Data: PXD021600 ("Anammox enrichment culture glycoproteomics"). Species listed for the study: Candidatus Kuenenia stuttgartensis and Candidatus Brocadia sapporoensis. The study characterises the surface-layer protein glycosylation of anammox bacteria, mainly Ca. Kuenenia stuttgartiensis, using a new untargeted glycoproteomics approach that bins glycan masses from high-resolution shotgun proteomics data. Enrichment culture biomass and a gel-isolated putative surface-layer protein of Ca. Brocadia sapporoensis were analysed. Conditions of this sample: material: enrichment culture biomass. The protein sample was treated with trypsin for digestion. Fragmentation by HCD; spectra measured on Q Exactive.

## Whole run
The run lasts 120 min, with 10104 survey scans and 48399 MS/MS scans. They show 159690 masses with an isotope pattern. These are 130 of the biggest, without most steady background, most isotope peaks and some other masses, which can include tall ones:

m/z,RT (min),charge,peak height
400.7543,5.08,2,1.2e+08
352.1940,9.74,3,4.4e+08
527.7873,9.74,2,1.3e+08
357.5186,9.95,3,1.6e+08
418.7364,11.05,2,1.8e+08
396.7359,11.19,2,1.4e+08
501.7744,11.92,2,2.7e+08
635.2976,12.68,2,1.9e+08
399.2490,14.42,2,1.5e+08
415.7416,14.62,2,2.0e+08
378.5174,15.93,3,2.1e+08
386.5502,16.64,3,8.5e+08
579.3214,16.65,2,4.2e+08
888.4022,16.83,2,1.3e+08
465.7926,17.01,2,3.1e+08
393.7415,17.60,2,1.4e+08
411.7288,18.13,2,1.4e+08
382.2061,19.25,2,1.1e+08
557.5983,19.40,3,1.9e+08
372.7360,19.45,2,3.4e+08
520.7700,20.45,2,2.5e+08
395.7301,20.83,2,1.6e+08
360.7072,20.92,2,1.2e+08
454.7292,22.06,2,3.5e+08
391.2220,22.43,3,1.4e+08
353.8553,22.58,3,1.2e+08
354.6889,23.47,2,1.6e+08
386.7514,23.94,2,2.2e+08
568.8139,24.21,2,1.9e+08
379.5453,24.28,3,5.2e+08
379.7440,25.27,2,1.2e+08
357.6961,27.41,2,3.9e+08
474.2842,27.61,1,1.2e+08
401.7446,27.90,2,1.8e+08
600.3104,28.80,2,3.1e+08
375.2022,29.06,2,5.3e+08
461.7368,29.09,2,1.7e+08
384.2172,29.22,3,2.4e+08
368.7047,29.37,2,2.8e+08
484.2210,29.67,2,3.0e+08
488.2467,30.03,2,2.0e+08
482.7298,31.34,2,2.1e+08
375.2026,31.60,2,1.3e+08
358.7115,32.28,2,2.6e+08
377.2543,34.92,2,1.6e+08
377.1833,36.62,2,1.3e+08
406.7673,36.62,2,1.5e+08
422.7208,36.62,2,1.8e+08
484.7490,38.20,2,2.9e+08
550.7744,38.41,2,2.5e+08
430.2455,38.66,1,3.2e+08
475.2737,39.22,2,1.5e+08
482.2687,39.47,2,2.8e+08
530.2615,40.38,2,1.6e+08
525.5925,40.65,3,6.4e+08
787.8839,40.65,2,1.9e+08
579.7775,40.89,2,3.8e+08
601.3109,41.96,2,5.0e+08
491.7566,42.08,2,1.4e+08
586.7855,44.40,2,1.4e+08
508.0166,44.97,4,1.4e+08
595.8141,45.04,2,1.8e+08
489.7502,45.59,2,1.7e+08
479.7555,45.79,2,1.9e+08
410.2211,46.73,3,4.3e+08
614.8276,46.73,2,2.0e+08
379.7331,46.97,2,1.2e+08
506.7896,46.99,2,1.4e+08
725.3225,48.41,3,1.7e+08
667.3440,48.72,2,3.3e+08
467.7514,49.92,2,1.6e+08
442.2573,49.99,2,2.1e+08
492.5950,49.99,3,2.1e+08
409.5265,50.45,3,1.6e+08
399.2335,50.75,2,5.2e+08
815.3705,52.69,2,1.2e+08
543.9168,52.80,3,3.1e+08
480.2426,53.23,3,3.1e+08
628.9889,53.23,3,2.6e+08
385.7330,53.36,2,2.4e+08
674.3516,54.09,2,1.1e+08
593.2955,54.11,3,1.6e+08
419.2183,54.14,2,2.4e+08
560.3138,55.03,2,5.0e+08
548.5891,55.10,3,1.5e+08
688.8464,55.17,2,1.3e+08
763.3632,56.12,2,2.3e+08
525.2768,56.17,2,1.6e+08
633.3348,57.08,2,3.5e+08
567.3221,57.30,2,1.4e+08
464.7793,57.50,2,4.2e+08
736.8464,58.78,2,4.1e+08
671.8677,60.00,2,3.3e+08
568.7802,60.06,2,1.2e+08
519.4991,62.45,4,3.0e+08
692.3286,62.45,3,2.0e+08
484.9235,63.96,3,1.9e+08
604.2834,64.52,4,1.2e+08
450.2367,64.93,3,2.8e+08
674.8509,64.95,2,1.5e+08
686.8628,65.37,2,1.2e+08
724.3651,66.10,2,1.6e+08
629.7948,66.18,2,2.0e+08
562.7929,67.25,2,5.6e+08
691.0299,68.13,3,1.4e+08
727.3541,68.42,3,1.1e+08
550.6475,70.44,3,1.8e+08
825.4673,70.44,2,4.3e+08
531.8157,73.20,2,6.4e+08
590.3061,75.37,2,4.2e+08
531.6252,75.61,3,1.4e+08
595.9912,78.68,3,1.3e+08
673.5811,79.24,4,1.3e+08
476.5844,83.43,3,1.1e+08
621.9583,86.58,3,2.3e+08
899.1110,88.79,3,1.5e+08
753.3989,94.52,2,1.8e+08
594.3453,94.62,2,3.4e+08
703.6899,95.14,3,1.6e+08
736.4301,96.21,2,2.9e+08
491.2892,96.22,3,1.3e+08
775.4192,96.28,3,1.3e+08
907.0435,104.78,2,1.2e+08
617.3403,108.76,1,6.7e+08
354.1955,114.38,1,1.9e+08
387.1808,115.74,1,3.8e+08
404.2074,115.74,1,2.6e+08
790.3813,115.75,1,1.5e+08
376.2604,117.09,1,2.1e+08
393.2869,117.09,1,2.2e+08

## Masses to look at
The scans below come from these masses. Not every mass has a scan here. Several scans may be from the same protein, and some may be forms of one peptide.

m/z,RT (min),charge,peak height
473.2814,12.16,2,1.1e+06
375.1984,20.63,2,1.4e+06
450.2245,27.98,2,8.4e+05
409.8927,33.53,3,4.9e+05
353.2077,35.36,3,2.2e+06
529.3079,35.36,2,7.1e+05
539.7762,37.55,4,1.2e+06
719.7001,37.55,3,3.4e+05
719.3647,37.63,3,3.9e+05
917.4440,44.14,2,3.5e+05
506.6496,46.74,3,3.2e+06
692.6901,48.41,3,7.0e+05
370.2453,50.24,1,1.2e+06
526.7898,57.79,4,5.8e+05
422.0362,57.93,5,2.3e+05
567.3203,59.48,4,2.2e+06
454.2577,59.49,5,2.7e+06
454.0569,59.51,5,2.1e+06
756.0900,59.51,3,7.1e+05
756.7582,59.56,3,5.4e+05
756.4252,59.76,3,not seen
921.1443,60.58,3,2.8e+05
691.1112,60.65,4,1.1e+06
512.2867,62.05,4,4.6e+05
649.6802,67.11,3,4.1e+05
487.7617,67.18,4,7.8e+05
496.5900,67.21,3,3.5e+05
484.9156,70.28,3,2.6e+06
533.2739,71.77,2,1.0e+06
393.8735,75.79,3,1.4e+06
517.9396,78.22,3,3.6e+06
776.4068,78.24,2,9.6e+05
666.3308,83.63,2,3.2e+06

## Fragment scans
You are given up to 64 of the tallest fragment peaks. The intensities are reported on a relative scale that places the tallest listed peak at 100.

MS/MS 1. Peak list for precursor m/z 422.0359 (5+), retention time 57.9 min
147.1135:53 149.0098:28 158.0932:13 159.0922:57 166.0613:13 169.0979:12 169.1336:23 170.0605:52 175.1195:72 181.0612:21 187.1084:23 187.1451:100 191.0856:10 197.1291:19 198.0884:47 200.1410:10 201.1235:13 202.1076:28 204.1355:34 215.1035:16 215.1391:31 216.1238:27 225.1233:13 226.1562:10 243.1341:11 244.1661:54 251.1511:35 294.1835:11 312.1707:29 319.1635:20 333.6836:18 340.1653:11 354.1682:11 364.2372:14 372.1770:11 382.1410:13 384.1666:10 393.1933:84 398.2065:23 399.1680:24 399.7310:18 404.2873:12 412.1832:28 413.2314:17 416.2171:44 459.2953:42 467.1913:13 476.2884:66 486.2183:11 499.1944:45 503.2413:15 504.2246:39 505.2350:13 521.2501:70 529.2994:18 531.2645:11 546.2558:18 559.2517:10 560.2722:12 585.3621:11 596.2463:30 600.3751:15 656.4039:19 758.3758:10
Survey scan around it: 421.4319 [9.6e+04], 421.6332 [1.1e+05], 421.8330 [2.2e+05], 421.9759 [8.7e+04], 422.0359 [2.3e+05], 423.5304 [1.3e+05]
Assignment: unassigned

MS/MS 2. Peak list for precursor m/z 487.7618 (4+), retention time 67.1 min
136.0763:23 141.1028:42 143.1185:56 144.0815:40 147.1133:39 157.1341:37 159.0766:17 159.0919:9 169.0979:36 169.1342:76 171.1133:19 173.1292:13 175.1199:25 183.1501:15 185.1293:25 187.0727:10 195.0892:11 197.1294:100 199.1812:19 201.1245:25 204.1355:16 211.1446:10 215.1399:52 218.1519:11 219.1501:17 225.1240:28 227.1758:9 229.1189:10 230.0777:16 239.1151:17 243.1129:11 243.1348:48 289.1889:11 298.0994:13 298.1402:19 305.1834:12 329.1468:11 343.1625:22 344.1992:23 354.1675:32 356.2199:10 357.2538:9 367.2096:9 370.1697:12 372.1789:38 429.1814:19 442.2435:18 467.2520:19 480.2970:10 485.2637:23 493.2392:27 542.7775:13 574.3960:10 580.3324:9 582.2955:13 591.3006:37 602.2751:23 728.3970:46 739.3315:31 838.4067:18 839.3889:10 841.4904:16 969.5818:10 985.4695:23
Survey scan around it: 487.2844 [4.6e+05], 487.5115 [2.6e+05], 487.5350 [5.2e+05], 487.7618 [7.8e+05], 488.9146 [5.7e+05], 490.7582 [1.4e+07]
Assignment: EIELLPAPVFVHC(+57.02)HTGK as its M+1 isotope
How sure: 0.99
Peak labels: 147.1133 (y1), 204.1355 (y2), 215.1399 (a2), 225.1240 (b2-H2O), 243.1348 (b2), 305.1834 (y3), 344.1992 (internal-PVF), 354.1675 (b3-H2O), 356.2199 (internal-IEL), 370.1697 (y6^2), 372.1789 (b3), 442.2435 (y4), 467.2520 (b4-H2O), 485.2637 (b4), 493.2392 (y8^2), 542.7775 (y9^2), 580.3324 (b5-H2O), 582.2955 (y10-H2O^2), 591.3006 (y10^2), 602.2751 (y5), 739.3315 (y6), 838.4067 (y7), 985.4695 (y8)

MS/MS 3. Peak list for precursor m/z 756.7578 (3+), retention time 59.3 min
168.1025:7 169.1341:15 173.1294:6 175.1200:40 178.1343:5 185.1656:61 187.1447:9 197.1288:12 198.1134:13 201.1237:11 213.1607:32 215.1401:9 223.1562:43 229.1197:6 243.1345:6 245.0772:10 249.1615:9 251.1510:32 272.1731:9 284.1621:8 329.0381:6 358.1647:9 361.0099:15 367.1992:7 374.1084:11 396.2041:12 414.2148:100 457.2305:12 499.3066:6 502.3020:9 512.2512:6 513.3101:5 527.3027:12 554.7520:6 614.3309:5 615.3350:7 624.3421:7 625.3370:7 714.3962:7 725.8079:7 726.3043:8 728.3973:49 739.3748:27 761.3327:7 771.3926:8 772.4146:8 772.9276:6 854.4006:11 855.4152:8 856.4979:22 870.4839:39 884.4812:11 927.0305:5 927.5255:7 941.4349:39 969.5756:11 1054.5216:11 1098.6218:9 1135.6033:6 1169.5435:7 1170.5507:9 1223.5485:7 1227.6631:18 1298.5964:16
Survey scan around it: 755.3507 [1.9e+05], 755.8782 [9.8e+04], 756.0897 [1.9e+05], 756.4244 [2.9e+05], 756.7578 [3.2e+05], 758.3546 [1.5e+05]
Assignment: YLHIPVSTKEEIKPELVDR as its M+2 isotope
How sure: 0.99
Peak labels: 175.1200 (y1), 249.1615 (a2), 284.1621 (internal-PVS), 396.2041 (b3-H2O), 414.2148 (b3), 457.2305 (internal-ELVD), 499.3066 (a4), 502.3020 (y4), 527.3027 (b4), 614.3309 (y10^2), 728.3973 (y6), 772.4146 (y13^2), 856.4979 (y7), 870.4839 (y15^2), 927.0305 (y16^2), 927.5255 (y16^2 M+1), 969.5756 (y8), 1098.6218 (y9), 1227.6631 (y10)

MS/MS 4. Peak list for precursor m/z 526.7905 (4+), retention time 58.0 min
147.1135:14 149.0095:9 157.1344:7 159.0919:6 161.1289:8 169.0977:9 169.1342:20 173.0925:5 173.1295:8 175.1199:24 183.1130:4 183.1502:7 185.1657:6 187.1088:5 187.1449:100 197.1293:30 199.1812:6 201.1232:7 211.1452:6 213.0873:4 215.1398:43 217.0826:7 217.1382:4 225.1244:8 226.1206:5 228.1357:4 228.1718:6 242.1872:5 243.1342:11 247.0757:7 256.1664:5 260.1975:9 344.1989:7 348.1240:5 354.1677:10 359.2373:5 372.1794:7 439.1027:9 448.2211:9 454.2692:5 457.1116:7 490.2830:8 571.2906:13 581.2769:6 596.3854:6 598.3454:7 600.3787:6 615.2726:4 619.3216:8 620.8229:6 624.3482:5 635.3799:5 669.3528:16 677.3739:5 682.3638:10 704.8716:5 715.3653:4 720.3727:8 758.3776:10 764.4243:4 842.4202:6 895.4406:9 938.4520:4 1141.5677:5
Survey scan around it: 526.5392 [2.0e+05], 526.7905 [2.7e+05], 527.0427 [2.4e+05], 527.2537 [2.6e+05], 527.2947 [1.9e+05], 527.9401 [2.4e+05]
Assignment: EIELLPAPVFVHC(+57.02)HTGKR as its M+1 isotope
How sure: 0.99
Peak labels: 175.1199 (y1), 215.1398 (a2), 225.1244 (b2-H2O), 243.1342 (b2), 344.1989 (internal-PVF), 354.1677 (b3-H2O), 372.1794 (b3), 448.2211 (y7^2), 571.2906 (y9^2), 598.3454 (b5), 620.8229 (y10^2), 669.3528 (y11^2), 704.8716 (y12^2), 758.3776 (y6), 895.4406 (y7), 1141.5677 (y9)

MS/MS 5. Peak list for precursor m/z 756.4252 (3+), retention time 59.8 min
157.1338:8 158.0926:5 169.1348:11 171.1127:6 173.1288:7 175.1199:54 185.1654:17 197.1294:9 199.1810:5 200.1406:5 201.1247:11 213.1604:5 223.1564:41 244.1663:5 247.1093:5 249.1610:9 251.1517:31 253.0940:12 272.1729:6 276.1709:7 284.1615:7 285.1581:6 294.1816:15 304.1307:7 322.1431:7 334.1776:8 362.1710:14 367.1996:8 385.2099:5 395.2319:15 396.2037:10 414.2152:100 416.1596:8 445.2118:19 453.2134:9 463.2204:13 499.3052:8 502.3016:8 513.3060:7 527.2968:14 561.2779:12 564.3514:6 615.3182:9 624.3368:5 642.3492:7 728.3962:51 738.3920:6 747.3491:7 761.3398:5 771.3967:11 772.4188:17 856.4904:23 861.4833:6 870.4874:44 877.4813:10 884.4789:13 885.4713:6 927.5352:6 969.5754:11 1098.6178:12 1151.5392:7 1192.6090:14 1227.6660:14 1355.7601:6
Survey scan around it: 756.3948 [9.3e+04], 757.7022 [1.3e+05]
Assignment: YLHIPVSTKEEIKPELVDR as its M+1 isotope
How sure: 0.99
Peak labels: 158.0926 (y1-NH3), 169.1348 (internal-PV-CO), 175.1199 (y1), 185.1654 (internal-LV-CO), 197.1294 (internal-PV), 213.1604 (internal-LV), 223.1564 (internal-LH-CO), 249.1610 (a2), 251.1517 (internal-LH), 284.1615 (internal-PVS), 385.2099 (internal-PVST), 396.2037 (b3-H2O), 414.2152 (b3), 499.3052 (a4), 502.3016 (y4), 513.3060 (internal-PVSTK), 527.2968 (b4), 642.3492 (internal-PVSTKE), 728.3962 (y6), 772.4188 (y13^2), 856.4904 (y7), 861.4833 (y15-H2O^2), 870.4874 (y15^2), 969.5754 (y8), 1098.6178 (y9), 1227.6660 (y10), 1355.7601 (y11)

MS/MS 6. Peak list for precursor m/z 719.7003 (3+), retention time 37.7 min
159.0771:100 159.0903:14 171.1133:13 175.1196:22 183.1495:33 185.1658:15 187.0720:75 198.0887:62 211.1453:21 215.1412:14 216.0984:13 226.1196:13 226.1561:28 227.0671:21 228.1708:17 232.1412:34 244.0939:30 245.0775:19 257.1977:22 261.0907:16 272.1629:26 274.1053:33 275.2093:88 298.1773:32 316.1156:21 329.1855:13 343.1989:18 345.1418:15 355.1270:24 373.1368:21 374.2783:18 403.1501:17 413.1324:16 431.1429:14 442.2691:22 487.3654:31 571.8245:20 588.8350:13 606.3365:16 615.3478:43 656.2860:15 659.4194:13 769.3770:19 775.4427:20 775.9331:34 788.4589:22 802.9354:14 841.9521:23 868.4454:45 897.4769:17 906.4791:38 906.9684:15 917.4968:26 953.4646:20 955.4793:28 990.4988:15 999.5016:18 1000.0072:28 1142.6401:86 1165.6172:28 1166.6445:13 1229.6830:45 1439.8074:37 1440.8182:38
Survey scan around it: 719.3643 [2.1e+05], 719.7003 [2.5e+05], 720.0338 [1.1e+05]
Assignment: ASGEEDQPLSPKEEGDLVKK as its M+1 isotope
How sure: 0.99
Peak labels: 159.0771 (b2), 183.1495 (internal-PL-CO), 187.0720 (internal-GE), 198.0887 (b3-H2O), 211.1453 (internal-PL), 216.0984 (b3), 226.1196 (internal-QP), 226.1561 (internal-PK), 227.0671 (internal-ED-H2O), 228.1708 (internal-VK), 244.0939 (internal-DQ), 245.0775 (internal-ED), 257.1977 (y2-H2O), 274.1053 (internal-SGE), 275.2093 (y2), 298.1773 (internal-PLS), 316.1156 (internal-GEE), 345.1418 (b4), 355.1270 (internal-EDQ-H2O), 373.1368 (internal-EDQ), 374.2783 (y3), 403.1501 (internal-SGEE), 431.1429 (internal-GEED), 487.3654 (y4), 571.8245 (y10^2), 606.3365 (y11-H2O^2), 615.3478 (y11^2), 659.4194 (y6), 775.4427 (y14-H2O^2), 775.9331 (y14-NH3^2), 788.4589 (y7), 841.9521 (y15^2), 897.4769 (y16-H2O^2), 906.4791 (y16^2), 917.4968 (y8), 990.4988 (y18-H2O^2), 999.5016 (y18^2), 1000.0072 (y18^2 M+1), 1142.6401 (y10), 1229.6830 (y11), 1439.8074 (y13), 1440.8182 (y13 M+1)

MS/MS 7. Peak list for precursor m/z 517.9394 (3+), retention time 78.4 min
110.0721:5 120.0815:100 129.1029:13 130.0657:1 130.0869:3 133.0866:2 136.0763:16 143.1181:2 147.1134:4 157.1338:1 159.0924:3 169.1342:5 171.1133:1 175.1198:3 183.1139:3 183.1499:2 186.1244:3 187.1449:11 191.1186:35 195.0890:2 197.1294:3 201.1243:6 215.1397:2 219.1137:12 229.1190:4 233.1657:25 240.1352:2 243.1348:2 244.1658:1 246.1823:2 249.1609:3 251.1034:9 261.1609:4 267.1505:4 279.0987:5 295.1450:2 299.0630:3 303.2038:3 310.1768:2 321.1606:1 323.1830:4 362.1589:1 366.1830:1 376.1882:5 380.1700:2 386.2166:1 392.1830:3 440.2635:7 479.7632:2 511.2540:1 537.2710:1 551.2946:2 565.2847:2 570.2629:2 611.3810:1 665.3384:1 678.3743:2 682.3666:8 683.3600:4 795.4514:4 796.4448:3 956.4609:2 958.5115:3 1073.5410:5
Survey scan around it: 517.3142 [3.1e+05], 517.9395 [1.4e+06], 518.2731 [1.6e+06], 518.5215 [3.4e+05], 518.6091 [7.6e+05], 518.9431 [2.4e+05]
Assignment: AFFIDYINQHGKV
How sure: 0.99
Peak labels: 110.0721 (immonium H), 120.0815 (immonium F), 136.0763 (immonium Y), 186.1244 (internal-GK), 191.1186 (a2), 195.0890 (internal-HG), 201.1243 (internal-ID-CO), 219.1137 (b2), 229.1190 (internal-ID), 233.1657 (internal-FI-CO), 246.1823 (y2), 251.1034 (internal-DY-CO), 261.1609 (internal-FI), 267.1505 (internal-FF-CO), 279.0987 (internal-DY), 295.1450 (internal-FF), 303.2038 (y3), 323.1830 (internal-HGK), 366.1830 (b3), 376.1882 (internal-FID), 380.1700 (internal-NQH), 392.1830 (internal-IDY), 440.2635 (y4), 479.7632 (y8^2), 537.2710 (y9^2), 551.2946 (y5-NH3), 665.3384 (y6-NH3), 682.3666 (y6), 795.4514 (y7), 958.5115 (y8), 1073.5410 (y9)

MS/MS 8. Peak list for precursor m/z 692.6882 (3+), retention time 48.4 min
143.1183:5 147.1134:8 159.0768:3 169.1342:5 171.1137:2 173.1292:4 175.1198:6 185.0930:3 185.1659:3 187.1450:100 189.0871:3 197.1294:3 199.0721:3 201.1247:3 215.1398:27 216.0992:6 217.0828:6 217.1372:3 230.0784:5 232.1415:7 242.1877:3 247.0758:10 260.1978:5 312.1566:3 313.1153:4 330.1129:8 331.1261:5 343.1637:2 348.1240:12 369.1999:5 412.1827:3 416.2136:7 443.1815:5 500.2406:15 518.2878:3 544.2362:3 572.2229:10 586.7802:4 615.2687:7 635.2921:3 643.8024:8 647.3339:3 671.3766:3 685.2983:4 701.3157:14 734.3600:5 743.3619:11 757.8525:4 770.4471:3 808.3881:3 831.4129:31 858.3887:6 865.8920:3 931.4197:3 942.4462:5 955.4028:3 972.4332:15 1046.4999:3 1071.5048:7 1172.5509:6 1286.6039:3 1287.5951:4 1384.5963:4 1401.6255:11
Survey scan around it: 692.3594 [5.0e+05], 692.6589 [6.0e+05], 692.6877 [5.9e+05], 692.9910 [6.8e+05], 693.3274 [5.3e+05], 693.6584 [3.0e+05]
Assignment: IKINDSVTSASQPSEEEIK as its M+1 isotope
How sure: 0.85
Also possible: something else - 0.15
Peak labels: 147.1134 (y1), 169.1342 (b3-H2O^2), 242.1877 (b2), 260.1978 (y2), 416.2136 (y7^2), 518.2878 (y4), 647.3339 (y5), 671.3766 (b6), 734.3600 (y6), 770.4471 (b7), 831.4129 (y7), 942.4462 (y8-NH3), 1046.4999 (y9), 1287.5951 (y12-H2O)

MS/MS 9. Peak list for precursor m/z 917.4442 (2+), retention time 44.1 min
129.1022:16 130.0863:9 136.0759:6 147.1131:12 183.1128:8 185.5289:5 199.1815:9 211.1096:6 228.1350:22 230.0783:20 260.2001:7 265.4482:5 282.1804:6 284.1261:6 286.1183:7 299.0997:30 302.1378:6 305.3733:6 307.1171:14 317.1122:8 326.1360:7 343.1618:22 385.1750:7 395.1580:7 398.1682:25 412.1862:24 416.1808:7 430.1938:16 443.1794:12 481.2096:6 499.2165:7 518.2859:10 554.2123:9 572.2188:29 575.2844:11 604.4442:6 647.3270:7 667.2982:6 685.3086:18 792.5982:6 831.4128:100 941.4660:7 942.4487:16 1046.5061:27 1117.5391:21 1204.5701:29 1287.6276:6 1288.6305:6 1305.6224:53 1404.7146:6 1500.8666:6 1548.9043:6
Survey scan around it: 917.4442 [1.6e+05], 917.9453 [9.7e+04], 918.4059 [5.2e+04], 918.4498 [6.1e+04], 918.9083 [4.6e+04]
Assignment: INDSVTSASQPSEEEIK
How sure: 0.99
Peak labels: 129.1022 (y1-H2O), 130.0863 (y1-NH3), 147.1131 (y1), 211.1096 (b2-NH3), 228.1350 (b2), 230.0783 (internal-ND), 260.2001 (y2), 284.1261 (internal-DSV-H2O), 299.0997 (internal-NDS-H2O), 302.1378 (internal-DSV), 317.1122 (internal-NDS), 326.1360 (b3-NH3), 343.1618 (b3), 412.1862 (b4-H2O), 416.1808 (internal-NDSV), 430.1938 (b4), 443.1794 (internal-PSEE), 518.2859 (y4), 572.2188 (internal-PSEEE), 647.3270 (y5), 685.3086 (internal-PSEEEI), 831.4128 (y7), 941.4660 (y8-H2O), 942.4487 (y8-NH3), 1046.5061 (y9), 1117.5391 (y10), 1204.5701 (y11), 1305.6224 (y12)

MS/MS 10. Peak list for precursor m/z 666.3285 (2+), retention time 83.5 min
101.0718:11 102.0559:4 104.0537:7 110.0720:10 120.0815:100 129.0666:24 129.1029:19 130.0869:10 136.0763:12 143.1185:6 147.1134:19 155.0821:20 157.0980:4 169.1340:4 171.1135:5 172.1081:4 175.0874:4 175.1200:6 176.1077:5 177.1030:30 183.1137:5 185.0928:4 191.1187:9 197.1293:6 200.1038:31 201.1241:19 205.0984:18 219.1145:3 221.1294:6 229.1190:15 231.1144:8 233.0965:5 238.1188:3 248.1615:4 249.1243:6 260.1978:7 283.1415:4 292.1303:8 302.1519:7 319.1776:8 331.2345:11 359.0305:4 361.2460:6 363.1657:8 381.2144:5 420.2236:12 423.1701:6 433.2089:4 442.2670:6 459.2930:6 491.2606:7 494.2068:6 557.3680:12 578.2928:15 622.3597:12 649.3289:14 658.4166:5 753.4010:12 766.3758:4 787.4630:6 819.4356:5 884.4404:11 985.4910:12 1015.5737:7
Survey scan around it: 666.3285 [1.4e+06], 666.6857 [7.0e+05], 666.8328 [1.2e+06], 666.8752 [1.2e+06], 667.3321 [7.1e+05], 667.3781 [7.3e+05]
Assignment: AGAFTMMYQALK
How sure: 0.99
Peak labels: 101.0718 (a2), 104.0537 (immonium M), 120.0815 (immonium F), 129.0666 (b2), 129.1029 (y1-H2O), 130.0869 (y1-NH3), 136.0763 (immonium Y), 147.1134 (y1), 172.1081 (a3), 191.1187 (internal-AF-CO), 200.1038 (b3), 219.1145 (internal-AF), 221.1294 (internal-FT-CO), 231.1144 (internal-FT-H2O), 233.0965 (internal-TM), 249.1243 (internal-FT), 260.1978 (y2), 292.1303 (internal-YQ), 331.2345 (y3), 363.1657 (internal-YQA), 423.1701 (internal-MYQ), 442.2670 (y4-NH3), 459.2930 (y4), 494.2068 (internal-MYQA), 622.3597 (y5), 753.4010 (y6), 884.4404 (y7), 985.4910 (y8)

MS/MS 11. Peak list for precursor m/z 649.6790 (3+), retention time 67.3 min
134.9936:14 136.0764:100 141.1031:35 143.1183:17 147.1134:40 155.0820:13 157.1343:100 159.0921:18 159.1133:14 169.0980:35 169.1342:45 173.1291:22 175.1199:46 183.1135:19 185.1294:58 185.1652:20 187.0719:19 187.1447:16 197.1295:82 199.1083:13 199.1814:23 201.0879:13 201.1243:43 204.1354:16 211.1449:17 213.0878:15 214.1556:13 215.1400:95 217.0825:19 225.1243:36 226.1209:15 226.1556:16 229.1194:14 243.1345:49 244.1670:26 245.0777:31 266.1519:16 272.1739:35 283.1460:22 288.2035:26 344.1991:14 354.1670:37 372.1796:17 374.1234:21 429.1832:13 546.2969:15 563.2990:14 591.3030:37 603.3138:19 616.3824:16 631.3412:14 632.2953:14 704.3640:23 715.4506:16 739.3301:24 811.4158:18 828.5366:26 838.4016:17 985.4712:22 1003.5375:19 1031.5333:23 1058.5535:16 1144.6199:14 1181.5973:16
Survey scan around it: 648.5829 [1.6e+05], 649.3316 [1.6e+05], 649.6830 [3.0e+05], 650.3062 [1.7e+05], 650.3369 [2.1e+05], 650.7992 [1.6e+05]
Assignment: EIELLPAPVFVHC(+57.02)HTGK
How sure: 0.99
Peak labels: 147.1134 (y1), 204.1354 (y2), 215.1400 (a2), 225.1243 (b2-H2O), 243.1345 (b2), 266.1519 (internal-PAP), 344.1991 (internal-PVF), 354.1670 (b3-H2O), 372.1796 (b3), 591.3030 (y10^2), 739.3301 (y6), 838.4016 (y7), 985.4712 (y8), 1181.5973 (y10)

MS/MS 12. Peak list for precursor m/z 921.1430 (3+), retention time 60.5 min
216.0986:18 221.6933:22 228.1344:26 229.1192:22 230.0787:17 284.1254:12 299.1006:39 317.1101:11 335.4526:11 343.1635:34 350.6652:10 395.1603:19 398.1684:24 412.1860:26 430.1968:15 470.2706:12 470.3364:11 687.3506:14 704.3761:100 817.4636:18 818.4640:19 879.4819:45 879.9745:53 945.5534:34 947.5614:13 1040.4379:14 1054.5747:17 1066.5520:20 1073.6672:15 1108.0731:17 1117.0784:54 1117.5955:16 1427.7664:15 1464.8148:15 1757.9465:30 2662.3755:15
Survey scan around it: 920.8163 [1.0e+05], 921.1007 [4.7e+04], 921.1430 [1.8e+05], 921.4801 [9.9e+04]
Compared with scan 9, the neutral mass is about 927.53 Da heavier. The peaks in common include that scan's b2, b3 and b4.
Assignment: INDSVTSASQ(+0.98)PSEEEIKKLPQQGFK
How sure: 0.90
Peak labels: 228.1344 (b2), 230.0787 (internal-ND), 299.1006 (internal-NDS-H2O), 317.1101 (internal-NDS), 343.1635 (b3), 412.1860 (b4-H2O), 430.1968 (b4), 687.3506 (y6-NH3), 704.3761 (y6), 817.4636 (y7), 818.4640 (y7 M+1), 879.4819 (y15^2), 945.5534 (y8), 1066.5520 (y19^2), 1108.0731 (y20-H2O^2), 1117.0784 (y20^2), 1757.9465 (y15)

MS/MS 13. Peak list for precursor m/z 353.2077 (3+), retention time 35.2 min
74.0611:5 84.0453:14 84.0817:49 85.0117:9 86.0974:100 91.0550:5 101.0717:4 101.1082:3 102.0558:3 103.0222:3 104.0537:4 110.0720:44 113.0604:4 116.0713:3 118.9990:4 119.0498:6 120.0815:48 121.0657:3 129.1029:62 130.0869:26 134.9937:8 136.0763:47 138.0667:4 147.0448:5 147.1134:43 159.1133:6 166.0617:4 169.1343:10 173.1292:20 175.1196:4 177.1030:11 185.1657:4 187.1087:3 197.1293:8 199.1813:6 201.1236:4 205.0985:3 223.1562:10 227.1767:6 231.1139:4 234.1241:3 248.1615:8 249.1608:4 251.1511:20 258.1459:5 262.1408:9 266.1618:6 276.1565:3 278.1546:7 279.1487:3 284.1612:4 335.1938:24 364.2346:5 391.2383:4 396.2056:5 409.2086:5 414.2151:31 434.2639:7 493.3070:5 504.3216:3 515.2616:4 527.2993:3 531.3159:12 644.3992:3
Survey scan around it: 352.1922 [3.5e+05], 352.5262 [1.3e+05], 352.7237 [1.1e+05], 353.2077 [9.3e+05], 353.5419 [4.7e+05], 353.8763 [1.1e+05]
Assignment: YLHIPVSTK
How sure: 0.99
Peak labels: 74.0611 (y1^2), 84.0817 (immonium K-NH3), 86.0974 (immonium L/I), 101.1082 (immonium K), 110.0720 (immonium H), 116.0713 (y2-NH3^2), 129.1029 (y1-H2O), 130.0869 (y1-NH3), 136.0763 (immonium Y), 147.1134 (y1), 159.1133 (internal-VS-CO), 169.1343 (internal-PV-CO), 187.1087 (internal-VS), 197.1293 (internal-PV), 223.1562 (internal-LH-CO), 248.1615 (y2), 249.1608 (a2), 251.1511 (internal-LH), 266.1618 (y5^2), 284.1612 (internal-PVS), 335.1938 (y3), 364.2346 (internal-LHI), 396.2056 (b3-H2O), 414.2151 (b3), 434.2639 (y4), 527.2993 (b4), 531.3159 (y5), 644.3992 (y6)

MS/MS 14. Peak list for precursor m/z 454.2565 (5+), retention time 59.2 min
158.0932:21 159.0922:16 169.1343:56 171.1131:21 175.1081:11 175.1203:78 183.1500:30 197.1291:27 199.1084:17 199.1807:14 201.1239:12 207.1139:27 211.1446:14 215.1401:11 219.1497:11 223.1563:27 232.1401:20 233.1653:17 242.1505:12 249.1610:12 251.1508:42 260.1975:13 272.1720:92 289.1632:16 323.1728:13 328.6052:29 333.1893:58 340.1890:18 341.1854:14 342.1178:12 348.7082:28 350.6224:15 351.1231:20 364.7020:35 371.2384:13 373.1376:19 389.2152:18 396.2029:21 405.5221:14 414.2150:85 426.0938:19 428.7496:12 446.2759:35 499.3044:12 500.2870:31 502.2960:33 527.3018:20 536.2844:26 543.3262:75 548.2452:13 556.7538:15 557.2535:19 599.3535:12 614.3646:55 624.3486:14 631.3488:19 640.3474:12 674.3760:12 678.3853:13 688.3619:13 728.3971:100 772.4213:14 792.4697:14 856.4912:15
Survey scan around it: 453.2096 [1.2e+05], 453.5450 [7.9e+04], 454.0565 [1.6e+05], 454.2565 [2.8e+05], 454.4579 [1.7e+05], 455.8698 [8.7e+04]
Assignment: YLHIPVSTKEEIKPELVDR as its M+1 isotope
How sure: 0.99
Peak labels: 158.0932 (y1-NH3), 175.1203 (y1), 249.1610 (a2), 340.1890 (internal-PEL), 364.7020 (y6^2), 389.2152 (y3), 396.2029 (b3-H2O), 414.2150 (b3), 428.7496 (y7^2), 499.3044 (a4), 502.2960 (y4), 527.3018 (b4), 624.3486 (b5), 631.3488 (y5), 640.3474 (b11-H2O^2), 678.3853 (y11^2), 728.3971 (y6), 772.4213 (y13^2), 856.4912 (y7)

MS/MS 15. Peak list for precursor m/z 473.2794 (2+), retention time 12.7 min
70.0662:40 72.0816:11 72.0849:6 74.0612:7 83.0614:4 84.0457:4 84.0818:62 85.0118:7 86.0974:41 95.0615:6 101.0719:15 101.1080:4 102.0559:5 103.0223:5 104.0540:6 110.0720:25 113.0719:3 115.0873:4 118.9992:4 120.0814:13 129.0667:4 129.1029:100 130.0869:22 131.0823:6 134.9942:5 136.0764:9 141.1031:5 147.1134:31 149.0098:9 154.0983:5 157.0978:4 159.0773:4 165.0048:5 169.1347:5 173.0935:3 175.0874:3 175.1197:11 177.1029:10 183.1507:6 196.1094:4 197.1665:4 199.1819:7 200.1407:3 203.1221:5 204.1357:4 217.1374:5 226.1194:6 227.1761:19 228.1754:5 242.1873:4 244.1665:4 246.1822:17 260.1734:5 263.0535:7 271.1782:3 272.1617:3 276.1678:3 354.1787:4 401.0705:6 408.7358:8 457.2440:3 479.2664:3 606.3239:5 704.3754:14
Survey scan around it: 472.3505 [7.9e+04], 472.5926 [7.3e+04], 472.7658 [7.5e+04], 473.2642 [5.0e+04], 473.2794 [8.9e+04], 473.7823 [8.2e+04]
Assignment: KLPQQGFK
How sure: 0.80
Also possible: something else - 0.20
Peak labels: 70.0662 (immonium P), 84.0457 (immonium Q-NH3), 84.0818 (immonium K-NH3), 86.0974 (immonium L/I), 101.0719 (immonium Q), 101.1080 (a1), 120.0814 (immonium F), 129.1029 (y1-H2O), 130.0869 (y1-NH3), 147.1134 (y1), 242.1873 (b2), 354.1787 (internal-PQQ), 479.2664 (y4), 704.3754 (y6)

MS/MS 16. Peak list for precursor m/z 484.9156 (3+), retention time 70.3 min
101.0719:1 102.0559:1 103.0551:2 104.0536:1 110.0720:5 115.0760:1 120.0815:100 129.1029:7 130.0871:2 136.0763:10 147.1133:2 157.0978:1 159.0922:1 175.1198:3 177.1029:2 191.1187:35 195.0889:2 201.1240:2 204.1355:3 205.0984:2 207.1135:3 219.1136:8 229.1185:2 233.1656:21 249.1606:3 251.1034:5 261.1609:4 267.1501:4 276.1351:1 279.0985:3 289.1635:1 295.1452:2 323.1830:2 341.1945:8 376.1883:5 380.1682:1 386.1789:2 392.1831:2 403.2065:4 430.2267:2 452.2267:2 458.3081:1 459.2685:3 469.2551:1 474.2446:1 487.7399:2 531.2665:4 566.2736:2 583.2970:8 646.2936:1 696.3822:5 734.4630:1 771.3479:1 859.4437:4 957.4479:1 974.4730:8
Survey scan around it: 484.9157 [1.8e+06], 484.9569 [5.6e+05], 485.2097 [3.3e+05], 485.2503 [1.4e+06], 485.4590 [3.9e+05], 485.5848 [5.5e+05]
Compared with scan 7, the neutral mass is about 99.07 Da lighter. Recurring here: that scan's b2. Moved by the same mass: that scan's y2 to 147.1133 (y1 here), y3 to 204.1355 (y2 here), y4 to 341.1945 (y3 here), y6 to 583.2970 (y5 here), y7 to 696.3822 (y6 here).
Assignment: AFFIDYINQHGK
How sure: 0.99
Peak labels: 101.0719 (immonium Q), 110.0720 (immonium H), 120.0815 (immonium F), 129.1029 (y1-H2O), 130.0871 (y1-NH3), 136.0763 (immonium Y), 147.1133 (y1), 191.1187 (a2), 195.0889 (internal-HG), 201.1240 (internal-ID-CO), 204.1355 (y2), 219.1136 (b2), 229.1185 (internal-ID), 233.1656 (internal-FI-CO), 251.1034 (internal-DY-CO), 261.1609 (internal-FI), 267.1501 (internal-FF-CO), 279.0985 (internal-DY), 295.1452 (internal-FF), 323.1830 (y3-H2O), 341.1945 (y3), 376.1883 (internal-FID), 380.1682 (internal-NQH), 392.1831 (internal-IDY), 430.2267 (y7^2), 452.2267 (y4-NH3), 469.2551 (y4), 487.7399 (y8^2), 566.2736 (y5-NH3), 583.2970 (y5), 696.3822 (y6), 859.4437 (y7), 957.4479 (y8-NH3), 974.4730 (y8)

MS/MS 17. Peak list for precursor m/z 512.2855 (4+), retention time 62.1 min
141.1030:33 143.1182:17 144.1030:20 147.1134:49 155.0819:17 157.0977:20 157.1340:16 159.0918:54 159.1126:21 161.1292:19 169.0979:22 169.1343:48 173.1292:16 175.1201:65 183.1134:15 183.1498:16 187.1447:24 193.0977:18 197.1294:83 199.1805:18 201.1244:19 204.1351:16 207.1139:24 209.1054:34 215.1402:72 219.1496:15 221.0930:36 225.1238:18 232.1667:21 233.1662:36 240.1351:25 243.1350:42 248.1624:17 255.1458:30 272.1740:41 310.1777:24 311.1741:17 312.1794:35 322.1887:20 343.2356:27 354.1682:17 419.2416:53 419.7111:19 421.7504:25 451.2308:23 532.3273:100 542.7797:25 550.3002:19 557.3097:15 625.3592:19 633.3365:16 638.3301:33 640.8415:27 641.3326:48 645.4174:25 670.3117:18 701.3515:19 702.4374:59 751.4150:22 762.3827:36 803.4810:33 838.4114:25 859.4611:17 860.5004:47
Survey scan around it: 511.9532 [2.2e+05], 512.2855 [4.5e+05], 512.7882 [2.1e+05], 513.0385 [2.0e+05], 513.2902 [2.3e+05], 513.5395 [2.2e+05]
Against scan 11, the neutral mass is about 99.10 Da heavier. Recurring here: scan 11's b2. Moved by the same mass, divided by the ion's charge: that scan's y6 to 838.4114 (y7 here), y10^2 to 640.8415 (y11^2 here).
Assignment: EIELLPAPVFVHCHTGKR
How sure: 0.80
Also possible: something else - 0.20
Peak labels: 175.1201 (y1), 215.1402 (a2), 225.1238 (b2-H2O), 243.1350 (b2), 354.1682 (b3-H2O), 419.7111 (y7^2), 542.7797 (y9^2), 640.8415 (y11^2), 701.3515 (y6), 838.4114 (y7)

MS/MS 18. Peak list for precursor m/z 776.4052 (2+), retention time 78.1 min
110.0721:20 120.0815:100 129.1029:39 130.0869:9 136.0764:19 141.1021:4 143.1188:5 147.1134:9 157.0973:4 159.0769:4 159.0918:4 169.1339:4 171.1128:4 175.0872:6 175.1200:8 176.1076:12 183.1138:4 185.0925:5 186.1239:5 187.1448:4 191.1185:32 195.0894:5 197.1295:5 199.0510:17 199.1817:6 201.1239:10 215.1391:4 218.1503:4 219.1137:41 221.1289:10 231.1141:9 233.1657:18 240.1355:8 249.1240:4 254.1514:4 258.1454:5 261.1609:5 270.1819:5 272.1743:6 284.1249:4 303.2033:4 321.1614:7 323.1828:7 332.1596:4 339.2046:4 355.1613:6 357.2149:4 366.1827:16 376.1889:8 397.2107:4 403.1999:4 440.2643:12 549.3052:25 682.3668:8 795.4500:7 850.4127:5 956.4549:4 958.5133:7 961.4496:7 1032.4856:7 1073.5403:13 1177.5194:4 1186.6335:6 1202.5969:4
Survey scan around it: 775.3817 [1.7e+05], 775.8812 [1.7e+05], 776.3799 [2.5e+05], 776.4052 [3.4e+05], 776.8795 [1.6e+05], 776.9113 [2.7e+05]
Same neutral mass as scan 7, at another charge and at about the same time. Shared peaks include that scan's b2, b3, y3, y4, y6, y7, y8 and y9.
Assignment: AFFIDYINQHGKV
How sure: 0.99
Peak labels: 110.0721 (immonium H), 120.0815 (immonium F), 136.0764 (immonium Y), 186.1239 (internal-GK), 191.1185 (a2), 195.0894 (internal-HG), 219.1137 (b2), 233.1657 (internal-FI-CO), 261.1609 (internal-FI), 303.2033 (y3), 323.1828 (internal-HGK), 366.1827 (b3), 376.1889 (internal-FID), 440.2643 (y4), 682.3668 (y6), 795.4500 (y7), 958.5133 (y8), 1073.5403 (y9), 1186.6335 (y10)

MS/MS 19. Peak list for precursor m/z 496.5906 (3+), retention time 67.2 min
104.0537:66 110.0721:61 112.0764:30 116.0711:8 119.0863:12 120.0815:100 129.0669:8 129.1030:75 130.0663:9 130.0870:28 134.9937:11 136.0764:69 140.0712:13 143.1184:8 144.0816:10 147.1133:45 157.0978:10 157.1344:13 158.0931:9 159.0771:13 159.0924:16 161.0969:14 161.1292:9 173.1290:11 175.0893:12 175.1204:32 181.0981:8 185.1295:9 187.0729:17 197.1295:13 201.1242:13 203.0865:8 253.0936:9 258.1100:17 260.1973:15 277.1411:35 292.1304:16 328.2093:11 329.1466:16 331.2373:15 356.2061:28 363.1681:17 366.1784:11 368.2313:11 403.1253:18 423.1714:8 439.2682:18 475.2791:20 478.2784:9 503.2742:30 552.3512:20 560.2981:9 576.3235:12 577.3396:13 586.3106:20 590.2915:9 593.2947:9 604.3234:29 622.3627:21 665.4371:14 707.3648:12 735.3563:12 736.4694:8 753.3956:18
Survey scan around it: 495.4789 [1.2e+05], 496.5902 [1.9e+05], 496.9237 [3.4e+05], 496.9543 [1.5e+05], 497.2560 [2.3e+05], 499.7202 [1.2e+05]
Relative to scan 10, this peptide measures about 156.11 Da heavier. Recurring here: scan 10's y1, y2, y3, y5 and y6. Shifted by that mass: scan 10's b3 to 356.2061 (b4 here).
Assignment: RAGAFTMMYQALK
How sure: 0.99
Peak labels: 104.0537 (immonium M), 120.0815 (immonium F), 129.1030 (y1-H2O), 130.0870 (y1-NH3), 136.0764 (immonium Y), 147.1133 (y1), 260.1973 (y2), 328.2093 (a4), 331.2373 (y3), 356.2061 (b4), 363.1681 (internal-YQA), 423.1714 (internal-MYQ), 475.2791 (a5), 503.2742 (b5), 576.3235 (a6), 586.3106 (b6-H2O), 593.2947 (y10-H2O^2), 604.3234 (b6), 622.3627 (y5), 707.3648 (a7), 735.3563 (b7), 753.3956 (y6)

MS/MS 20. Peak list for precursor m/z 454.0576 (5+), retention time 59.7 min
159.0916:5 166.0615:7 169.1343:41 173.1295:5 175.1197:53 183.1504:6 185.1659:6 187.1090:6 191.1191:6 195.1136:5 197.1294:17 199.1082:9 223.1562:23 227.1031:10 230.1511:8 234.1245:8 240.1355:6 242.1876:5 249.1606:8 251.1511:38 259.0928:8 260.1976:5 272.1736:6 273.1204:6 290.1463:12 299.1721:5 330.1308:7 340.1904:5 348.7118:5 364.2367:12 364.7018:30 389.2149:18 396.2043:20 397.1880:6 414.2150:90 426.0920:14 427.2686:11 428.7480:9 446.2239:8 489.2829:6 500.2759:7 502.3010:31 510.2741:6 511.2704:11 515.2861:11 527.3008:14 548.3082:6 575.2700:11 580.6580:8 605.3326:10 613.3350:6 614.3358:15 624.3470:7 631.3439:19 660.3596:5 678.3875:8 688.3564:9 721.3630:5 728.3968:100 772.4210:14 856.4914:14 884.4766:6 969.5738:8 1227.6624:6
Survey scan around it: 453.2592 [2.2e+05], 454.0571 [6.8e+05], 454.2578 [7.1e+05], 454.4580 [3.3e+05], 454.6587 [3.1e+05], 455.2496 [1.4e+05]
Against scan 13, the neutral mass is about 1208.65 Da heavier. Recurring here: that scan's b3 and b4. Shifted by that mass, divided by the ion's charge: that scan's y1^2 to 678.3875 (y11^2 here).
Assignment: YLHIPVSTKEEIKPELVDR
How sure: 0.99
Peak labels: 169.1343 (internal-PV-CO), 175.1197 (y1), 187.1090 (internal-VS), 195.1136 (y3^2), 197.1294 (internal-PV), 199.1082 (internal-PE-CO), 223.1562 (internal-LH-CO), 227.1031 (internal-PE), 230.1511 (internal-TK), 242.1876 (internal-IK), 249.1606 (a2), 251.1511 (internal-LH), 259.0928 (internal-EE), 273.1204 (y2-NH3), 290.1463 (y2), 340.1904 (internal-PEL), 364.2367 (internal-LHI), 364.7018 (y6^2), 389.2149 (y3), 396.2043 (b3-H2O), 414.2150 (b3), 428.7480 (y7^2), 446.2239 (internal-STKE), 500.2759 (internal-KEEI), 502.3010 (y4), 515.2861 (y13^3), 527.3008 (b4), 548.3082 (y14^3), 580.6580 (y15^3), 605.3326 (y10-H2O^2), 613.3350 (y5-H2O), 614.3358 (y10^2), 624.3470 (b5), 631.3439 (y5), 678.3875 (y11^2), 728.3968 (y6), 772.4210 (y13^2), 856.4914 (y7), 969.5738 (y8), 1227.6624 (y10)

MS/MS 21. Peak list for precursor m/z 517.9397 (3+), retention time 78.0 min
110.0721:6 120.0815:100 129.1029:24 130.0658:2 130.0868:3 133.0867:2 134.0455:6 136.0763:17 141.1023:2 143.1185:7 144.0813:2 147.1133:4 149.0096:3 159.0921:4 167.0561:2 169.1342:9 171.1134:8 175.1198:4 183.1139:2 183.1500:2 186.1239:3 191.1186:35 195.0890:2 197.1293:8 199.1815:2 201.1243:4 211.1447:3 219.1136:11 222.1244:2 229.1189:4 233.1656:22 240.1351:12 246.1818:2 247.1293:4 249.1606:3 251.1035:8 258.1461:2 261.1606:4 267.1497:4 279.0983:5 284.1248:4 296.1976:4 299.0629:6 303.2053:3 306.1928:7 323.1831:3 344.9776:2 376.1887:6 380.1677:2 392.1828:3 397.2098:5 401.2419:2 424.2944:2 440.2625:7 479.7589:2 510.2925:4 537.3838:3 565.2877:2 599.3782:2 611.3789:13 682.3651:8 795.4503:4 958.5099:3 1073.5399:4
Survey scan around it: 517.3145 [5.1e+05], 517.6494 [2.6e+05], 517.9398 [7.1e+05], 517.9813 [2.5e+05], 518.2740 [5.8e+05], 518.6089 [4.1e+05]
The same precursor as scan 7 and at about the same time. Recurring here: that scan's y2, y3, y4, y6, y7, y8, y8^2 and y9.
Assignment: AFFIDYINQHGKV
How sure: 0.99
Peak labels: 110.0721 (immonium H), 120.0815 (immonium F), 136.0763 (immonium Y), 186.1239 (internal-GK), 191.1186 (a2), 195.0890 (internal-HG), 201.1243 (internal-ID-CO), 219.1136 (b2), 229.1189 (internal-ID), 233.1656 (internal-FI-CO), 246.1818 (y2), 251.1035 (internal-DY-CO), 261.1606 (internal-FI), 279.0983 (internal-DY), 303.2053 (y3), 323.1831 (internal-HGK), 376.1887 (internal-FID), 380.1677 (internal-NQH), 392.1828 (internal-IDY), 440.2625 (y4), 479.7589 (y8^2), 682.3651 (y6), 795.4503 (y7), 958.5099 (y8), 1073.5399 (y9)

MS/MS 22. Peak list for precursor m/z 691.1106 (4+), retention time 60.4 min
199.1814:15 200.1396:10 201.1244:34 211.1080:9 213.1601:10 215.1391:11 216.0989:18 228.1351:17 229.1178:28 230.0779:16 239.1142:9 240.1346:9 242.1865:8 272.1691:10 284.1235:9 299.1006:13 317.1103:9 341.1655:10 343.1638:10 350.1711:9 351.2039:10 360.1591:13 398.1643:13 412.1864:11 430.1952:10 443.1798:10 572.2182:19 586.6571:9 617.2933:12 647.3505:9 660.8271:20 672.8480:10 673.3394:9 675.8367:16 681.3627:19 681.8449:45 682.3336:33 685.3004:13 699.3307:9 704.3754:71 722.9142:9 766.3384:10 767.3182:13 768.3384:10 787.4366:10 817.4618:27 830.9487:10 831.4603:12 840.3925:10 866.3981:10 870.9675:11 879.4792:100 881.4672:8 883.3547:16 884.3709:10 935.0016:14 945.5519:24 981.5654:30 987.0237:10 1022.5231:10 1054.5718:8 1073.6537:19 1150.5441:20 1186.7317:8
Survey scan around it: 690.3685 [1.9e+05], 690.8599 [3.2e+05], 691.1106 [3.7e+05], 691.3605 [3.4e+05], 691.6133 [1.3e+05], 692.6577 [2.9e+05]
Assignment: INDSVTSASQPSEEEIKKLPQQGFK as its M+1 isotope
How sure: 0.99
Peak labels: 200.1396 (a2), 201.1244 (internal-VT), 211.1080 (b2-NH3), 216.0989 (internal-SQ), 228.1351 (b2), 230.0779 (internal-ND), 240.1346 (y4^2), 242.1865 (internal-IK), 299.1006 (internal-NDS-H2O), 317.1103 (internal-NDS), 343.1638 (b3), 351.2039 (y3), 412.1864 (b4-H2O), 430.1952 (b4), 443.1798 (internal-PSEE), 572.2182 (internal-PSEEE), 586.6571 (y15^3), 699.3307 (b7-H2O), 704.3754 (y6), 722.9142 (y12^2), 787.4366 (y13^2), 817.4618 (y7), 830.9487 (y14^2), 870.9675 (y15-NH3^2), 879.4792 (y15^2), 935.0016 (y16-NH3^2), 945.5519 (y8), 987.0237 (y17^2), 1073.6537 (y9), 1186.7317 (y10)

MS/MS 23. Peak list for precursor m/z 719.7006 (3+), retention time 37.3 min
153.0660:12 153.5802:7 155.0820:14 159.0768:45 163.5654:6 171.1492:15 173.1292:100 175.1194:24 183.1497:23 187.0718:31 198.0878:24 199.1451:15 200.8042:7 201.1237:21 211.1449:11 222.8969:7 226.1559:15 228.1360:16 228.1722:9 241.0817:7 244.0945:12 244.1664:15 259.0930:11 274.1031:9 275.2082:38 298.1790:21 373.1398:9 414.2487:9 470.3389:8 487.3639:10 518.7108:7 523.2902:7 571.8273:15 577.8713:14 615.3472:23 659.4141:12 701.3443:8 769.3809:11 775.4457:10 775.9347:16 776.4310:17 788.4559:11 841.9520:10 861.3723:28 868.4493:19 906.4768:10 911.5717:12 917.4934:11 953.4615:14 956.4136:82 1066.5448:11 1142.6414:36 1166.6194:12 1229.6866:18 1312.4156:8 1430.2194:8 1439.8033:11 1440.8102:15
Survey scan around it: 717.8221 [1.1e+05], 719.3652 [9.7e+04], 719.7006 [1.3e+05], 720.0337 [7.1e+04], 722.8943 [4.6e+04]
Assignment: ASGEEDQPLSPKEEGDLVKK as its M+1 isotope
How sure: 0.99
Peak labels: 159.0768 (b2), 198.0878 (b3-H2O), 274.1031 (internal-SGE), 275.2082 (y2), 298.1790 (internal-PLS), 373.1398 (internal-EDQ), 470.3389 (y4-NH3), 487.3639 (y4), 523.2902 (y9^2), 571.8273 (y10^2), 615.3472 (y11^2), 659.4141 (y6), 775.4457 (y14-H2O^2), 775.9347 (y14-NH3^2), 776.4310 (y14-NH3^2 M+1), 788.4559 (y7), 841.9520 (y15^2), 906.4768 (y16^2), 917.4934 (y8), 1142.6414 (y10), 1229.6866 (y11), 1439.8033 (y13), 1440.8102 (y13 M+1)

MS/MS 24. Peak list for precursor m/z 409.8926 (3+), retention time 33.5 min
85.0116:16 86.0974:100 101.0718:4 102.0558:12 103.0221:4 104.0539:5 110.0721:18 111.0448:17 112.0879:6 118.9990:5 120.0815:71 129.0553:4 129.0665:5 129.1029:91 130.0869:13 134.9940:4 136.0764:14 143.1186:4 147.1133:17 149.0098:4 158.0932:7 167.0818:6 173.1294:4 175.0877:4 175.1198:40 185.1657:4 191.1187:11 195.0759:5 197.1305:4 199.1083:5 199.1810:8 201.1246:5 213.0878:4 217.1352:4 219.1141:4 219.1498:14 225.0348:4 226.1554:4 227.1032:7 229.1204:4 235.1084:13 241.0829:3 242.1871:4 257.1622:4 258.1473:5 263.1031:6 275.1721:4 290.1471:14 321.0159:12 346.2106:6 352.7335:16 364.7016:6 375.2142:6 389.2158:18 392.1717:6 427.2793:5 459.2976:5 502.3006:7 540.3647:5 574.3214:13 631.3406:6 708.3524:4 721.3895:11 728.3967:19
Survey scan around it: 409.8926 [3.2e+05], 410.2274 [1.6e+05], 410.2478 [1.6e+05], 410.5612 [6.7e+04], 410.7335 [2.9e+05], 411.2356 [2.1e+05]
Compared with scan 20, the neutral mass is about 1038.60 Da lighter. The peaks in common include that scan's y1, y2, y3, y4, y5, y6 and y6^2.
Assignment: EEIKPELVDR
How sure: 0.99
Peak labels: 86.0974 (immonium L/I), 102.0558 (a1), 112.0879 (immonium R-NH3), 158.0932 (y1-NH3), 175.1198 (y1), 241.0829 (b2-H2O), 290.1471 (y2), 364.7016 (y6^2), 389.2158 (y3), 502.3006 (y4), 631.3406 (y5), 708.3524 (b6-H2O), 728.3967 (y6)

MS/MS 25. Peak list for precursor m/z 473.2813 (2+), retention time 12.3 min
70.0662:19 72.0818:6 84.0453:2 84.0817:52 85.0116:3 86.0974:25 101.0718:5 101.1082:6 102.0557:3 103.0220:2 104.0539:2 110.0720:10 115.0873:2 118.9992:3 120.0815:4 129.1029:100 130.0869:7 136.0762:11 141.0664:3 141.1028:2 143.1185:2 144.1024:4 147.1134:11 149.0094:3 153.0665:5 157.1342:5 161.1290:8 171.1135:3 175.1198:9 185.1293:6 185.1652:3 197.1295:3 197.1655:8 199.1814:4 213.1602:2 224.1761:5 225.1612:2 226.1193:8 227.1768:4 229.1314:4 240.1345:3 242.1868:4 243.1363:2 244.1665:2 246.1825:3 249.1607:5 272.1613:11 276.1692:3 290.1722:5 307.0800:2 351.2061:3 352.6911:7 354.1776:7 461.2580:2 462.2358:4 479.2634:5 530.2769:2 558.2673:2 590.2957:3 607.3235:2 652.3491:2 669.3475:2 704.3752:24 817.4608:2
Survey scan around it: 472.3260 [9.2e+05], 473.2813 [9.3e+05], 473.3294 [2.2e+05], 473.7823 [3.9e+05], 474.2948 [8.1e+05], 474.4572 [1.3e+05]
Assignment: KLPQQGFK
How sure: 0.99
Peak labels: 70.0662 (immonium P), 84.0453 (immonium Q-NH3), 84.0817 (immonium K-NH3), 86.0974 (immonium L/I), 101.0718 (immonium Q), 101.1082 (a1), 120.0815 (immonium F), 129.1029 (y1-H2O), 130.0869 (y1-NH3), 147.1134 (y1), 224.1761 (b2-H2O), 225.1612 (b2-NH3), 240.1345 (y4^2), 242.1868 (b2), 276.1692 (y2-H2O), 351.2061 (y3), 352.6911 (y6^2), 354.1776 (internal-PQQ), 462.2358 (y4-NH3), 479.2634 (y4), 558.2673 (internal-PQQGF), 590.2957 (y5-NH3), 607.3235 (y5), 704.3752 (y6), 817.4608 (y7)

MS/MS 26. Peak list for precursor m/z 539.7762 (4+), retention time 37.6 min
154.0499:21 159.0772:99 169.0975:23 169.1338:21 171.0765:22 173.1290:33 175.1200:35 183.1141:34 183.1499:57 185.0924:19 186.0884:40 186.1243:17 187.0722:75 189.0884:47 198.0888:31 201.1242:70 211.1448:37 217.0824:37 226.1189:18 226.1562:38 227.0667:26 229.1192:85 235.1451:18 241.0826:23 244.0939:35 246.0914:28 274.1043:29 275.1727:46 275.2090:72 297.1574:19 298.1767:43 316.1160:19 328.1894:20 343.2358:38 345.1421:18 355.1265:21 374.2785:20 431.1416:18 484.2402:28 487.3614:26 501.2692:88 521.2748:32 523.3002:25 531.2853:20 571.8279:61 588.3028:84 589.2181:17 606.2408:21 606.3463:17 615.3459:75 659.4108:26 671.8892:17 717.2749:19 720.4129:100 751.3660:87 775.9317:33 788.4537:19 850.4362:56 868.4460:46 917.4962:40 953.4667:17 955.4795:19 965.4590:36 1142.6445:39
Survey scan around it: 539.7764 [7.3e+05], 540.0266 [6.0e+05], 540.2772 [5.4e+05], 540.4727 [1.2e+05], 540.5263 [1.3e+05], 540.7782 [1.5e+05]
Assignment: ASGEEDQPLSPKEEGDLVKK
How sure: 0.99
Peak labels: 159.0772 (b2), 198.0888 (b3-H2O), 274.1043 (internal-SGE), 275.2090 (y2), 298.1767 (internal-PLS), 316.1160 (internal-GEE), 328.1894 (internal-DLV), 345.1421 (b4), 374.2785 (y3), 431.1416 (internal-GEED), 484.2402 (internal-PKEE), 487.3614 (y4), 523.3002 (y9^2), 571.8279 (y10^2), 589.2181 (b6), 615.3459 (y11^2), 659.4108 (y6), 671.8892 (y12^2), 717.2749 (b7), 720.4129 (y13^2), 775.9317 (y14-NH3^2), 788.4537 (y7), 917.4962 (y8), 1142.6445 (y10)

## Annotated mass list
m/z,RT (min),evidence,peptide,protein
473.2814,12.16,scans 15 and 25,KLPQQGFK,DSP-PTPase phosphatase fused to NAD+ Kinase domain-containing protein (Q1PV06)
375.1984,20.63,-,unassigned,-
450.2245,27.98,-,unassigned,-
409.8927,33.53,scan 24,EEIKPELVDR,DSP-PTPase phosphatase fused to NAD+ Kinase domain-containing protein (Q1PV06)
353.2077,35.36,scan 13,YLHIPVSTK,DSP-PTPase phosphatase fused to NAD+ Kinase domain-containing protein (Q1PV06)
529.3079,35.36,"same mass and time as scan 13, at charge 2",YLHIPVSTK,DSP-PTPase phosphatase fused to NAD+ Kinase domain-containing protein (Q1PV06)
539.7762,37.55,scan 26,ASGEEDQPLSPKEEGDLVKK,DSP-PTPase phosphatase fused to NAD+ Kinase domain-containing protein (Q1PV06)
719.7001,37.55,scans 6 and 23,ASGEEDQPLSPKEEGDLVKK as its M+1 isotope,DSP-PTPase phosphatase fused to NAD+ Kinase domain-containing protein (Q1PV06)
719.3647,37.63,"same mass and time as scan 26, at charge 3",ASGEEDQPLSPKEEGDLVKK,DSP-PTPase phosphatase fused to NAD+ Kinase domain-containing protein (Q1PV06)
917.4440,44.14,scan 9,INDSVTSASQPSEEEIK,DSP-PTPase phosphatase fused to NAD+ Kinase domain-containing protein (Q1PV06)
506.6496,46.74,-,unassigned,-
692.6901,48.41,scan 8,IKINDSVTSASQPSEEEIK as its M+1 isotope,DSP-PTPase phosphatase fused to NAD+ Kinase domain-containing protein (Q1PV06)
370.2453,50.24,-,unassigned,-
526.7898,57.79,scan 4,EIELLPAPVFVHC(+57.02)HTGKR as its M+1 isotope,DSP-PTPase phosphatase fused to NAD+ Kinase domain-containing protein (Q1PV06)
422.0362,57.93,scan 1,unassigned,-
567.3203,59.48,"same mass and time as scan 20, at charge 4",YLHIPVSTKEEIKPELVDR,DSP-PTPase phosphatase fused to NAD+ Kinase domain-containing protein (Q1PV06)
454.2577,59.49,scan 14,YLHIPVSTKEEIKPELVDR as its M+1 isotope,DSP-PTPase phosphatase fused to NAD+ Kinase domain-containing protein (Q1PV06)
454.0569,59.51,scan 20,YLHIPVSTKEEIKPELVDR,DSP-PTPase phosphatase fused to NAD+ Kinase domain-containing protein (Q1PV06)
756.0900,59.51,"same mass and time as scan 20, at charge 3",YLHIPVSTKEEIKPELVDR,DSP-PTPase phosphatase fused to NAD+ Kinase domain-containing protein (Q1PV06)
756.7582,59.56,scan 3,YLHIPVSTKEEIKPELVDR as its M+2 isotope,DSP-PTPase phosphatase fused to NAD+ Kinase domain-containing protein (Q1PV06)
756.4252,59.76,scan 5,YLHIPVSTKEEIKPELVDR as its M+1 isotope,DSP-PTPase phosphatase fused to NAD+ Kinase domain-containing protein (Q1PV06)
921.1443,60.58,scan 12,INDSVTSASQ(+0.98)PSEEEIKKLPQQGFK,DSP-PTPase phosphatase fused to NAD+ Kinase domain-containing protein (Q1PV06)
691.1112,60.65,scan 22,INDSVTSASQPSEEEIKKLPQQGFK as its M+1 isotope,DSP-PTPase phosphatase fused to NAD+ Kinase domain-containing protein (Q1PV06)
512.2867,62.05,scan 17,EIELLPAPVFVHCHTGKR (uncertain),"DSP-PTPase phosphatase fused to NAD+ Kinase domain-containing protein (Q1PV06), if the peptide is right"
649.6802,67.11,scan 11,EIELLPAPVFVHC(+57.02)HTGK,DSP-PTPase phosphatase fused to NAD+ Kinase domain-containing protein (Q1PV06)
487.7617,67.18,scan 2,EIELLPAPVFVHC(+57.02)HTGK as its M+1 isotope,DSP-PTPase phosphatase fused to NAD+ Kinase domain-containing protein (Q1PV06)
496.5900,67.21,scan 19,RAGAFTMMYQALK,DSP-PTPase phosphatase fused to NAD+ Kinase domain-containing protein (Q1PV06)
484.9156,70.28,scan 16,AFFIDYINQHGK,DSP-PTPase phosphatase fused to NAD+ Kinase domain-containing protein (Q1PV06)
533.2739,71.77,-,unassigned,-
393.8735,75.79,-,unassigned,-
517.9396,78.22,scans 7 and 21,AFFIDYINQHGKV,DSP-PTPase phosphatase fused to NAD+ Kinase domain-containing protein (Q1PV06)
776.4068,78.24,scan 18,AFFIDYINQHGKV,DSP-PTPase phosphatase fused to NAD+ Kinase domain-containing protein (Q1PV06)
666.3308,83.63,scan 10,AGAFTMMYQALK,DSP-PTPase phosphatase fused to NAD+ Kinase domain-containing protein (Q1PV06)

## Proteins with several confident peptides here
- Scans 2, 3, 4, 5, 6, 7, 8, 9, 10, 11, 12, 13, 14, 16, 18, 19, 20, 21, 22, 23, 24, 25 and 26: 14 peptides of DSP-PTPase phosphatase fused to NAD+ Kinase domain-containing protein (KsCSTR_01350, Q1PV06, Kuenenia stuttgartiensis). These scans cover residues 5-31, 38-57, 62-80, 84-113 and 139-151 of its 151 residues. Scans 15 and 17 may belong here too.